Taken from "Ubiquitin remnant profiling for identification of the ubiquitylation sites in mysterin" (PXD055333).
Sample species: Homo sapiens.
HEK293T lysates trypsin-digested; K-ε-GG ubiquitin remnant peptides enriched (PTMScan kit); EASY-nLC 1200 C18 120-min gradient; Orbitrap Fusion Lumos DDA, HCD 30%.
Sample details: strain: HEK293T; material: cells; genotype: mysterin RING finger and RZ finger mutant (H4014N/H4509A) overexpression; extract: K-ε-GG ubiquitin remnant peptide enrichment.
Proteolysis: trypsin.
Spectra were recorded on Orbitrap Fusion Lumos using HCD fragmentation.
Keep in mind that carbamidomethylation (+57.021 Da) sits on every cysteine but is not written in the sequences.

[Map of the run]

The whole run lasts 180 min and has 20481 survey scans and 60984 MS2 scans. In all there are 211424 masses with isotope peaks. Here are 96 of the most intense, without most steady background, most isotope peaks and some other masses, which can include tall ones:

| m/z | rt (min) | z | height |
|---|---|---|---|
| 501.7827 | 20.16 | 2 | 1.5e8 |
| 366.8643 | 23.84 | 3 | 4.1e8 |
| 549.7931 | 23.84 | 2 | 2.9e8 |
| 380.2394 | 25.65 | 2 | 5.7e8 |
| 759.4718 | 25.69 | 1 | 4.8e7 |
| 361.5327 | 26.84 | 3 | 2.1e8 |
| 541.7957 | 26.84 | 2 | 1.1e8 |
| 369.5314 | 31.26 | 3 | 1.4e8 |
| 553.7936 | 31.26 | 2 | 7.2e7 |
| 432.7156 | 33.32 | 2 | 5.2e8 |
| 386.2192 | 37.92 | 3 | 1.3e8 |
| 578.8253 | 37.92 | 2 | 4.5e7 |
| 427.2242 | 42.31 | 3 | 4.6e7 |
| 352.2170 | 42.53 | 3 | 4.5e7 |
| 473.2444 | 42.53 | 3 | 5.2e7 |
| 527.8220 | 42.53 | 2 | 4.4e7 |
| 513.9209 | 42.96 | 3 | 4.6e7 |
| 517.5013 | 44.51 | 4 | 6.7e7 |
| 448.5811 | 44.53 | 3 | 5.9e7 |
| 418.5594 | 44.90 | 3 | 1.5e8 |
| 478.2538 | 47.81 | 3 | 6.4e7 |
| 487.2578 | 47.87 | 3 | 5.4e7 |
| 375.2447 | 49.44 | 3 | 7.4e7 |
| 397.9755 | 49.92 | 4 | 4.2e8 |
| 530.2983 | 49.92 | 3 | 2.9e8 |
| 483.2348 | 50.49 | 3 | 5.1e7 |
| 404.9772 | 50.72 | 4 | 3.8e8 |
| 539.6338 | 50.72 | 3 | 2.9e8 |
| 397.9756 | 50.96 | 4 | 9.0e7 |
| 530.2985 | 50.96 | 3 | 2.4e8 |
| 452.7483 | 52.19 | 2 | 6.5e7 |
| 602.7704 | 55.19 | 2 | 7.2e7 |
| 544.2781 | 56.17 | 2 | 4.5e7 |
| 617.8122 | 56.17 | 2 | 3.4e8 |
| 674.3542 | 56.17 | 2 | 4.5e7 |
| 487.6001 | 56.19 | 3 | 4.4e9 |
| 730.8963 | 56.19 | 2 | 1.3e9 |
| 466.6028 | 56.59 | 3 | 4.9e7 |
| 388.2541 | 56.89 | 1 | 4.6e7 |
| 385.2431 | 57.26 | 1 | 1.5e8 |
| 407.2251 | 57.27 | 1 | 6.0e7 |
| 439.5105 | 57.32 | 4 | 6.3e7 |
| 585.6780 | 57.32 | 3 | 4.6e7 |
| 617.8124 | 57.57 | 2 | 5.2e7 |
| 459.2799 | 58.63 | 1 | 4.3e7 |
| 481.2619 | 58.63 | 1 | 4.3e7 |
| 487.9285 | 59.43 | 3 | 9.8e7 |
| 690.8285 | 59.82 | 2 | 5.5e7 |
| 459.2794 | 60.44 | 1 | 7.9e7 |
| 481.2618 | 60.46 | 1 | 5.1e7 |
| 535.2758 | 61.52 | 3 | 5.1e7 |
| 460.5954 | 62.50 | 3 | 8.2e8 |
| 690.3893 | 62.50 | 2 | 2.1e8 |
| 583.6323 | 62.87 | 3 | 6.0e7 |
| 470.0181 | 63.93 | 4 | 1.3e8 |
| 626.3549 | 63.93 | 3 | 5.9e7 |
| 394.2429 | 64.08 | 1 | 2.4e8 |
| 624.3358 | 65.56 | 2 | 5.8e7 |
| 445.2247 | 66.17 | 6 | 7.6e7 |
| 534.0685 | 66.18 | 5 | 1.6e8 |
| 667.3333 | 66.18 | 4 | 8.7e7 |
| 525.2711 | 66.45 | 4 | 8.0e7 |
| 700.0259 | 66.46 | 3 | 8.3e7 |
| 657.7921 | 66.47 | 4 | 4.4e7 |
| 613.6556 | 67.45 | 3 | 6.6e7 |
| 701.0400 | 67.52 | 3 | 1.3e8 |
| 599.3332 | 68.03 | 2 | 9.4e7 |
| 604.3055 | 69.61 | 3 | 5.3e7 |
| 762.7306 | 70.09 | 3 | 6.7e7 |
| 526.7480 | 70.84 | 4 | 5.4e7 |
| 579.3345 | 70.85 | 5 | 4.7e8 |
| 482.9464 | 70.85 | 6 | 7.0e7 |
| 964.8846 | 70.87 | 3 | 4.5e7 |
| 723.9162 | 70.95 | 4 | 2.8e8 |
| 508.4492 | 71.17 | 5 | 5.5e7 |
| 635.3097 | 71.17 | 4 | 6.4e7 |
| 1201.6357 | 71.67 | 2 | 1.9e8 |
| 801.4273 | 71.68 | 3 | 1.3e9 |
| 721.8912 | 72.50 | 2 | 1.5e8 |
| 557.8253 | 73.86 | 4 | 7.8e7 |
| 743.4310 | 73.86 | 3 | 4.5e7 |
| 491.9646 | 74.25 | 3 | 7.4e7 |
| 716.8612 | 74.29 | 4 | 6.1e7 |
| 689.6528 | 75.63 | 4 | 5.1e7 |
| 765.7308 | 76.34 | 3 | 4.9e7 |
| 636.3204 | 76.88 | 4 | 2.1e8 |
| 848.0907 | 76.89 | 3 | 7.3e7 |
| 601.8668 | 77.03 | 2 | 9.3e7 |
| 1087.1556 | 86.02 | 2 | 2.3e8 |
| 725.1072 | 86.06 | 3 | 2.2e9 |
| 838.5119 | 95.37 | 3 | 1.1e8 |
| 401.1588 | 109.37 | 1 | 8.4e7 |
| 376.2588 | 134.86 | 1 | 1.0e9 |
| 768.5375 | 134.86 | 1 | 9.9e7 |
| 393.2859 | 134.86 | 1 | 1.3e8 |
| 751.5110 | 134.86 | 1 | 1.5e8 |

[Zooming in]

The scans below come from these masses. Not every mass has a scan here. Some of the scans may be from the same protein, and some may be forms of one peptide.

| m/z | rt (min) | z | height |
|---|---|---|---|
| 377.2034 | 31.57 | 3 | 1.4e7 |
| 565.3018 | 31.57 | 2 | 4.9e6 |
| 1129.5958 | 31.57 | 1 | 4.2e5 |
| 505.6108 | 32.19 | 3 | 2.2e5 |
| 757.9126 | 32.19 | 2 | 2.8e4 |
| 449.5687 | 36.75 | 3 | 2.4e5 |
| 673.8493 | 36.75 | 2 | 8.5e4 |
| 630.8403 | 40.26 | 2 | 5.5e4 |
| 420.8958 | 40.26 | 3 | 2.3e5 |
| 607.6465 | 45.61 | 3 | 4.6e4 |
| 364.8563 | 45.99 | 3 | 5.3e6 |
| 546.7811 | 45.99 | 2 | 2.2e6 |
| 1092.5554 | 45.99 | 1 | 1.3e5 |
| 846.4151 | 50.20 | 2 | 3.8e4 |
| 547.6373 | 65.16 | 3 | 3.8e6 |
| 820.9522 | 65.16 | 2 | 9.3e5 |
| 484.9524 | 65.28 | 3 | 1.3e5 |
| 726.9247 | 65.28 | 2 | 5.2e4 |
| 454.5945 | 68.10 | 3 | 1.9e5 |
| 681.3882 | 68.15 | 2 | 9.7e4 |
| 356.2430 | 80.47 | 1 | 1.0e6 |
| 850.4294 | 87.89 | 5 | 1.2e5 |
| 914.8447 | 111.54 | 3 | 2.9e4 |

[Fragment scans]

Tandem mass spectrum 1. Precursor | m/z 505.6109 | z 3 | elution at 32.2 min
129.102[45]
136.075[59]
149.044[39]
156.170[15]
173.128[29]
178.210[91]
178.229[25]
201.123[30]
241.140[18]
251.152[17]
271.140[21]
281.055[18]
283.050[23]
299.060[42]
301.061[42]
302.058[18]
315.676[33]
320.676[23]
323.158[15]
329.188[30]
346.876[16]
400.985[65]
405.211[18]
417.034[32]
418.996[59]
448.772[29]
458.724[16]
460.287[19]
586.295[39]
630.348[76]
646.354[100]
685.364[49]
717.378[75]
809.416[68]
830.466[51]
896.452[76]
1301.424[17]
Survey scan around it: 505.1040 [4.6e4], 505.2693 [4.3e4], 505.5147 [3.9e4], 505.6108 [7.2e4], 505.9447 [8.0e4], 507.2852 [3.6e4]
Marked peaks:
- 630.348: y5+
- 315.676: y5++
- 717.378: y6+ +S
- 830.466: y7+ +L
- 586.295: b4+
- 685.364: b5+ +V
- 129.102: y1-H2O+
Peptide: TK[GG]QNVLSPEKEK
Conf.: 0.90
Alternative assignments: -
Protein: Peroxisomal ATPase PEX1 (PEX1, O43933)

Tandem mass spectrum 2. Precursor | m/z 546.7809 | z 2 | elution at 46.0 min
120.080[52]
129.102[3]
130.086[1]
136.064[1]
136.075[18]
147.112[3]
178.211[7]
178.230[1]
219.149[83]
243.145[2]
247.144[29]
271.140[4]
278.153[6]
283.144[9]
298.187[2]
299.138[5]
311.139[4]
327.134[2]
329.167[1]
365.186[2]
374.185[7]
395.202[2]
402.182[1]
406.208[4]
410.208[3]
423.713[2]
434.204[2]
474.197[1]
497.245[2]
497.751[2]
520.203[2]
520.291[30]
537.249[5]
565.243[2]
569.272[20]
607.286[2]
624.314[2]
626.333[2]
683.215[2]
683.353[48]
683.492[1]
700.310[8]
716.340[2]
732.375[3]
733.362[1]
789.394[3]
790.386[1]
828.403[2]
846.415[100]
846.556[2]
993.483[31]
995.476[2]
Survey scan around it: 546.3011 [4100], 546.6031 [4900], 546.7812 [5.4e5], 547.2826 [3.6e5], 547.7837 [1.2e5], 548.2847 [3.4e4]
Marked peaks:
- 147.112: y1+ +K
- 278.153: y2+ +M
- 520.291: y3+ +K[GG]
- 683.353: y4+ +Y
- 846.415: y5+ +Y
- 423.713: y5++
- 993.483: y6+ +F
- 497.245: y6++
- 247.144: b2+ +VF
- 410.208: b3+ +Y
- 129.102: y1-H2O+
- 130.086: y1-NH3+
- 219.149: a2+
- 283.144: int(FY-CO)
- 299.138: int(YY-CO)
- 311.139: int(FY)
- 327.134: int(YY)
- 374.185: int(K[GG]M)
- 406.208: int(YK[GG])
- 537.249: int(YK[GG]M)
- 569.272: int(YYK[GG])
- 700.310: int(YYK[GG]M)
- 716.340: int(FYYK[GG])
- 120.080: F immonium
- 136.075: Y immonium
- 497.751: y6++ iso1
Peptide: VFYYK[GG]MK
Conf.: 0.99
Alternative assignments: -
Protein: 14-3-3 protein epsilon (YWHAE, P62258)

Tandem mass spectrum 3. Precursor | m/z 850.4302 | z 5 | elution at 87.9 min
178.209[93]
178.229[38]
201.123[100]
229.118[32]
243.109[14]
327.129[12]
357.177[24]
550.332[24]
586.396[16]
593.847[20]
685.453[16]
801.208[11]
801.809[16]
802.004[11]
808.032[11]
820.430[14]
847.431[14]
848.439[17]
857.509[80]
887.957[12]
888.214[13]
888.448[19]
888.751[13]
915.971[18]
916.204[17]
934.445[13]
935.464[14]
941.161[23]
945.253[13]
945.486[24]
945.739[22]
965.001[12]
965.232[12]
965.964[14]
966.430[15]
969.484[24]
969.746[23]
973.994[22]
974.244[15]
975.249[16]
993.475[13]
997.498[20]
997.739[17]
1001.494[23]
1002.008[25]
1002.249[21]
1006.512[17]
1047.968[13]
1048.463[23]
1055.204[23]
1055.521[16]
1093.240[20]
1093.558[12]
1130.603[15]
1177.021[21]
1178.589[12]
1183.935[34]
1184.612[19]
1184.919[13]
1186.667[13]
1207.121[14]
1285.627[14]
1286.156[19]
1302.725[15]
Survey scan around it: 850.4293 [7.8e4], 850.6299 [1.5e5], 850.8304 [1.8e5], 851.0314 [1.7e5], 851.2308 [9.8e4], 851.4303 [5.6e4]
Marked peaks:
- 586.396: y6+
- 685.453: y7+ +V
- 857.509: y9+ +GD
- 550.332: y10++ +K[GG]
- 1186.667: y11+ +S
- 593.847: y11++
- 229.118: b2+ +DI
- 357.177: b3+ +Q
- 201.123: a2+
Peptide: DIQNTQCLLNVEHLSAGCPHVTLQFADSK[GG]GDVGLGLVK
Conf.: 0.60
Alternative assignments: -
Protein: Staphylococcal nuclease domain-containing protein 1 (SND1, Q7KZF4), if the peptide is right

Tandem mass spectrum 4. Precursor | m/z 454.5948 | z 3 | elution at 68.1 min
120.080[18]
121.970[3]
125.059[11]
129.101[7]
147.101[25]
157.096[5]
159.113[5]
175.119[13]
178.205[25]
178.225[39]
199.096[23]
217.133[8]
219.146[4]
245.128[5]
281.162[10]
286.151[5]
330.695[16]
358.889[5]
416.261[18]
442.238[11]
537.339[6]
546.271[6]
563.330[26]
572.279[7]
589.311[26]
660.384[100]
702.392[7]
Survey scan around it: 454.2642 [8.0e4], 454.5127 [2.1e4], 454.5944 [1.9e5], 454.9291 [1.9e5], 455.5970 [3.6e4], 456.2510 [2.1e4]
Marked peaks:
- 175.119: y1+ +R
- 416.261: y3+ +LQ
- 563.330: y4+ +F
- 660.384: y5+ +P
- 330.695: y5++
- 442.238: b3+ +AK[GG]Q
- 589.311: b4+ +F
- 702.392: b5+ +L
- 286.151: y2-NH3+
- 572.279: b4-NH3+
- 217.133: int(PF-CO)
- 245.128: int(PF)
- 120.080: F immonium
Peptide: AK[GG]QFLPFLQR
Conf.: 0.99
Alternative assignments: -
Protein: Staphylococcal nuclease domain-containing protein 1 (SND1, Q7KZF4)

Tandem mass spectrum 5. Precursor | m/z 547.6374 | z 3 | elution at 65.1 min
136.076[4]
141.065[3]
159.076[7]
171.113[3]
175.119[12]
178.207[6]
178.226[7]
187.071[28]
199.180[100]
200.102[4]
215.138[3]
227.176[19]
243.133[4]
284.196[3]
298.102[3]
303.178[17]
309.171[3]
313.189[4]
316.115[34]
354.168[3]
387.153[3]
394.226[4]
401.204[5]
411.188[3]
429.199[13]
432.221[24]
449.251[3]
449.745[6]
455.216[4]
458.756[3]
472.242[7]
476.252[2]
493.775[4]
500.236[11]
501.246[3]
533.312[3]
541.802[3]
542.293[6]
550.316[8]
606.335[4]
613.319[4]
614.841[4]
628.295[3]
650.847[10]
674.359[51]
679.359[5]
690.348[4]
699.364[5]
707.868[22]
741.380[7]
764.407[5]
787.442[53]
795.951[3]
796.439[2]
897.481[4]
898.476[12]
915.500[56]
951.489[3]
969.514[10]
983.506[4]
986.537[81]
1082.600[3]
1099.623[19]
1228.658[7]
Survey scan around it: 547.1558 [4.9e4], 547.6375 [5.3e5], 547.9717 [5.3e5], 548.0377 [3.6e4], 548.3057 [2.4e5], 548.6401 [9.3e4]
Marked peaks:
- 175.119: y1+ +R
- 303.178: y2+ +Q
- 432.221: y3+ +E
- 674.359: y4+ +K[GG]
- 787.442: y5+ +L
- 394.226: y5++
- 915.500: y6+ +Q
- 986.537: y7+ +A
- 493.775: y7++
- 1099.623: y8+ +L
- 550.316: y8++
- 1228.658: y9+ +E
- 614.841: y9++
- 679.359: y10++ +E
- 707.868: y11++ +G
- 764.407: y12++ +I
- 227.176: b2+ +LI
- 284.196: b3+ +G
- 897.481: y6-H2O+
- 898.476: y6-NH3+
- 449.251: y6-H2O++
- 449.745: y6-NH3++
- 969.514: y7-NH3+
- 1082.600: y8-NH3+
- 541.802: y8-NH3++
- 699.364: y11-NH3++
- 199.180: a2+
- 159.076: int(GE-CO)
- 171.113: int(IG)
- 187.071: int(GE)
- 200.102: int(AQ)
- 215.138: int(EL-CO)
- 243.133: int(EL)
- 298.102: int(GEE-H2O)
- 313.189: int(LAQ)
- 316.115: int(GEE)
- 429.199: int(IGEE)
Peptide: LIGEELAQLK[GG]EQR
Conf.: 0.99
Alternative assignments: -
Protein: Ataxin-3 (ATXN3, P54252)

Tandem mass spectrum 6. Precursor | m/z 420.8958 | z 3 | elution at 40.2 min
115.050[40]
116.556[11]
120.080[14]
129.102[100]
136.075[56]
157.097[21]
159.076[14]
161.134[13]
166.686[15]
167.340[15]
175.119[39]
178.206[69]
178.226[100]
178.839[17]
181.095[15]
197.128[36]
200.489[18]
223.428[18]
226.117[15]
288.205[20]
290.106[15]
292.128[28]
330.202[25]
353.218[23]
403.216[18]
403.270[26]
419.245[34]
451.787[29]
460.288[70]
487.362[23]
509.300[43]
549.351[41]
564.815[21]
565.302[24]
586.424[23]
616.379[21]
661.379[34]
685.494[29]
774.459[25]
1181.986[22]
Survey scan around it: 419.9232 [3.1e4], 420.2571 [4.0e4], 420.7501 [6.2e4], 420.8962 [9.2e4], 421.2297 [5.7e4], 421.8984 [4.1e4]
Marked peaks:
- 175.119: y1+ +R
- 288.205: y2+ +I
- 419.245: y3+ +M
- 661.379: y4+ +K[GG]
- 774.459: y5+ +L
- 451.787: y6++ +K
- 509.300: y7++ +D
- 115.050: b2+ +GG
- 564.815: y8-H2O++
- 565.302: y8-NH3++
Peptide: GGEDKLK[GG]MIR
Conf.: 0.98
Alternative assignments: -
Protein: 14-3-3 protein epsilon (YWHAE, P62258)

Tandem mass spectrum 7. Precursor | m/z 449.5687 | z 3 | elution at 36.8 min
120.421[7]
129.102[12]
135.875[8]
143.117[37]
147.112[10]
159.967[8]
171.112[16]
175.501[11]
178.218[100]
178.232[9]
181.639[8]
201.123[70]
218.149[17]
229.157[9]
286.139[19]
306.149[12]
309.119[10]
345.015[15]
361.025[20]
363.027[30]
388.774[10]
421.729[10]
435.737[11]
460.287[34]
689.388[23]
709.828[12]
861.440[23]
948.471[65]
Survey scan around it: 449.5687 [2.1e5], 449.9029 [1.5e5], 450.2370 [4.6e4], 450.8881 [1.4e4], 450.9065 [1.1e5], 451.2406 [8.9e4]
Marked peaks:
- 147.112: y1+ +K
- 218.149: y2+ +A
- 460.287: y3+ +K[GG]
- 689.388: y5+ +TQ
- 861.440: y7+ +GD
- 948.471: y8+ +S
- 171.112: b2+ +VA
- 286.139: b3+ +D
- 129.102: y1-H2O+
- 201.123: y2-NH3+
- 143.117: a2+
Peptide: VADISGDTQK[GG]AK
Conf.: 0.99
Alternative assignments: -
Protein: Staphylococcal nuclease domain-containing protein 1 (SND1, Q7KZF4)

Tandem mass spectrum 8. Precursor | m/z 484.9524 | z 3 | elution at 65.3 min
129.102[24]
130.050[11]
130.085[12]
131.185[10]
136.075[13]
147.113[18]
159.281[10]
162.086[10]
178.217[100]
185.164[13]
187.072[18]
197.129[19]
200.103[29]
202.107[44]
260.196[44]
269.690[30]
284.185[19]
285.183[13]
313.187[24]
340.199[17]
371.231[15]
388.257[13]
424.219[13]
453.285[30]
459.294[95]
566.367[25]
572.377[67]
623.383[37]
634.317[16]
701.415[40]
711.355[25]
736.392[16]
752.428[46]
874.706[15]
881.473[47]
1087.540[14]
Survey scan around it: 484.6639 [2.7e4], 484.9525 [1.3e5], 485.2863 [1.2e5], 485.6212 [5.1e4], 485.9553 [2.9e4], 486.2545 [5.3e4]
Marked peaks:
- 147.113: y1+ +K
- 260.196: y2+ +L
- 388.257: y3+ +Q
- 459.294: y4+ +A
- 572.377: y5+ +L
- 701.415: y6+ +E
- 340.199: b2+ +PK[GG]
- 453.285: b3+ +L
- 566.367: b4+ +I
- 623.383: b5+ +G
- 752.428: b6+ +E
- 881.473: b7+ +E
- 129.102: y1-H2O+
- 130.085: y1-NH3+
- 371.231: y3-NH3+
- 162.086: b2-NH3++
- 187.072: int(GE)
- 200.103: int(AQ)
- 313.187: int(LAQ)
Peptide: PK[GG]LIGEELAQLK
Conf.: 0.99
Alternative assignments: -
Protein: Ataxin-3 (ATXN3, P54252)

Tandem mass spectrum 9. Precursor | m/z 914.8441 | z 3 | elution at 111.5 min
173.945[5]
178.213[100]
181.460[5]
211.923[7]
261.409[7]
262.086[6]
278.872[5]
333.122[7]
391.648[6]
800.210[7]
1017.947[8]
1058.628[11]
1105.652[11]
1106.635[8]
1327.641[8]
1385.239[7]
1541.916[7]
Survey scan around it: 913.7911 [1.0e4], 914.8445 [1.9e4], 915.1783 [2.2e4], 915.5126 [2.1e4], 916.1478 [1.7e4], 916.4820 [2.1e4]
Marked peaks:
- 1058.628: y9+
- 1541.916: y14+
- 1105.652: y21++
- 262.086: b2+ +TC
- 333.122: b3+ +A
Peptide: TCATVTIGGINIAEALVSK[GG]GLATVIR
Conf.: 0.60
Alternative assignments: -
Protein: Staphylococcal nuclease domain-containing protein 1 (SND1, Q7KZF4), if the peptide is right

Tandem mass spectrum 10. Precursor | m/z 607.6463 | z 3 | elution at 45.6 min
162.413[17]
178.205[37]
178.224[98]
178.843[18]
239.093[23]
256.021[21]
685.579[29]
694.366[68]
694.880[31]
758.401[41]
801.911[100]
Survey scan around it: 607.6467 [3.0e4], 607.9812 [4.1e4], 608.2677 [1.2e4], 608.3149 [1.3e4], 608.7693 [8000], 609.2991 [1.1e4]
Marked peaks:
- 694.366: y10++
- 758.401: y11++ +Q
- 801.911: y12++ +S
- 694.880: b11++
Peptide: AFSQSVQK[GG]IREEER
Conf.: 0.90
Alternative assignments: -
Protein: ATP-binding cassette sub-family C member 5 (ABCC5, O15440)

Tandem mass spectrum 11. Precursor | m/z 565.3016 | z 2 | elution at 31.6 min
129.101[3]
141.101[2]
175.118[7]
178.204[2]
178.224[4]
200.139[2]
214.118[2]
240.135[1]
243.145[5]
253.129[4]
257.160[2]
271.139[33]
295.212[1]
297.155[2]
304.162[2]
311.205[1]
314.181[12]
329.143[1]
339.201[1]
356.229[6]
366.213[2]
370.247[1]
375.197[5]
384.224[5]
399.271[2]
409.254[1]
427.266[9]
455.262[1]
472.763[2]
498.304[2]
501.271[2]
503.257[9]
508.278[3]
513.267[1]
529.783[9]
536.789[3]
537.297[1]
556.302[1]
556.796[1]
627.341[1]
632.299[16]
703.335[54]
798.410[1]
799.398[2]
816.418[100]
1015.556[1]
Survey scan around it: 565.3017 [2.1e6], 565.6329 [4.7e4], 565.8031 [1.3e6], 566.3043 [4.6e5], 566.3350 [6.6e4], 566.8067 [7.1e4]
Marked peaks:
- 175.118: y1+ +R
- 304.162: y2+ +E
- 375.197: y3+ +A
- 503.257: y4+ +Q
- 632.299: y5+ +E
- 703.335: y6+ +A
- 816.418: y7+ +L
- 529.783: y8++ +K[GG]
- 314.181: b2+ +AK[GG]
- 427.266: b3+ +L
- 498.304: b4+ +A
- 627.341: b5+ +E
- 798.410: y7-H2O+
- 799.398: y7-NH3+
- 297.155: b2-NH3+
- 409.254: b3-H2O+
- 399.271: a3+
- 329.143: int(AEQ)
- 356.229: int(K[GG]L)
Peptide: AK[GG]LAEQAER
Conf.: 0.99
Alternative assignments: -
Protein: 14-3-3 protein epsilon (YWHAE, P62258) (or a close relative)

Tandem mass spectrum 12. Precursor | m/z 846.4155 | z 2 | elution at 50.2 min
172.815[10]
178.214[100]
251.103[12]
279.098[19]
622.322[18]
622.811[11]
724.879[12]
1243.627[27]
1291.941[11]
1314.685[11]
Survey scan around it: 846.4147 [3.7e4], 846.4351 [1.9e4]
Marked peaks:
- 1243.627: y10+
- 622.322: y10++
- 1314.685: y11+ +A
- 279.098: b2+ +DY
- 251.103: a2+
Peptide: DYVAPTANLDQK[GG]DK
Conf.: 0.55
Alternative assignments: -
Protein: Staphylococcal nuclease domain-containing protein 1 (SND1, Q7KZF4), if the peptide is right

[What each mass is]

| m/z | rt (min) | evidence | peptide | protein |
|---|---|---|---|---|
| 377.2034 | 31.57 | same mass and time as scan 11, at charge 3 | AK[GG]LAEQAER | YWHAE (or a close relative) |
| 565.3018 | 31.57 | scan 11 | AK[GG]LAEQAER | YWHAE (or a close relative) |
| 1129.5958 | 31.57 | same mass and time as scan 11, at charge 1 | AK[GG]LAEQAER | YWHAE (or a close relative) |
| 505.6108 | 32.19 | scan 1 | TK[GG]QNVLSPEKEK | PEX1 |
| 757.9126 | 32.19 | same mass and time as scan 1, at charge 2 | TK[GG]QNVLSPEKEK | PEX1 |
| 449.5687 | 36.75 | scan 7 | VADISGDTQK[GG]AK | SND1 |
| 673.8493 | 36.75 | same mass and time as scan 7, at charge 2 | VADISGDTQK[GG]AK | SND1 |
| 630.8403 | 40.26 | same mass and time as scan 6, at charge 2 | GGEDKLK[GG]MIR | YWHAE |
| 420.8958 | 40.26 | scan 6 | GGEDKLK[GG]MIR | YWHAE |
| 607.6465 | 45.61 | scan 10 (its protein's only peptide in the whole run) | AFSQSVQK[GG]IREEER | ABCC5 (rests on one peptide) |
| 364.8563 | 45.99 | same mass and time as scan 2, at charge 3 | VFYYK[GG]MK | YWHAE |
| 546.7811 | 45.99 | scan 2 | VFYYK[GG]MK | YWHAE |
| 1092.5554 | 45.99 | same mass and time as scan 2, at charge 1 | VFYYK[GG]MK | YWHAE |
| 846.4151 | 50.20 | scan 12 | DYVAPTANLDQK[GG]DK (uncertain) | SND1, if the peptide is right |
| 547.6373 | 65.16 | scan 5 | LIGEELAQLK[GG]EQR | ATXN3 |
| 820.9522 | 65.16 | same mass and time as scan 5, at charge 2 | LIGEELAQLK[GG]EQR | ATXN3 |
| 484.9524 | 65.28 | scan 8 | PK[GG]LIGEELAQLK | ATXN3 |
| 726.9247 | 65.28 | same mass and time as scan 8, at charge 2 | PK[GG]LIGEELAQLK | ATXN3 |
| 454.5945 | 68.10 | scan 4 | AK[GG]QFLPFLQR | SND1 |
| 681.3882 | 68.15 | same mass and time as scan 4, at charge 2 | AK[GG]QFLPFLQR | SND1 |
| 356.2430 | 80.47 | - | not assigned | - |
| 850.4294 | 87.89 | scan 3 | DIQNTQCLLNVEHLSAGCPHVTLQFADSK[GG]GDVGLGLVK (uncertain) | SND1, if the peptide is right |
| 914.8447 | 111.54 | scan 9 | TCATVTIGGINIAEALVSK[GG]GLATVIR (uncertain) | SND1, if the peptide is right |

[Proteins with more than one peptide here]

- Scans 2, 6 and 11: 3 peptides of 14-3-3 protein epsilon (YWHAE, P62258). These scans cover residues 11-19, 74-83 and 119-125 of its 255 residues. 1 of the peptides could also come from a close relative.
- Scans 4 and 7: 2 peptides of Staphylococcal nuclease domain-containing protein 1 (SND1, Q7KZF4). These scans cover residues 504-523 of its 910 residues. Scans 3, 9 and 12 may belong here too.
- Scans 5 and 8: 2 peptides of Ataxin-3 (ATXN3, P54252). These scans cover residues 189-203 of its 361 residues.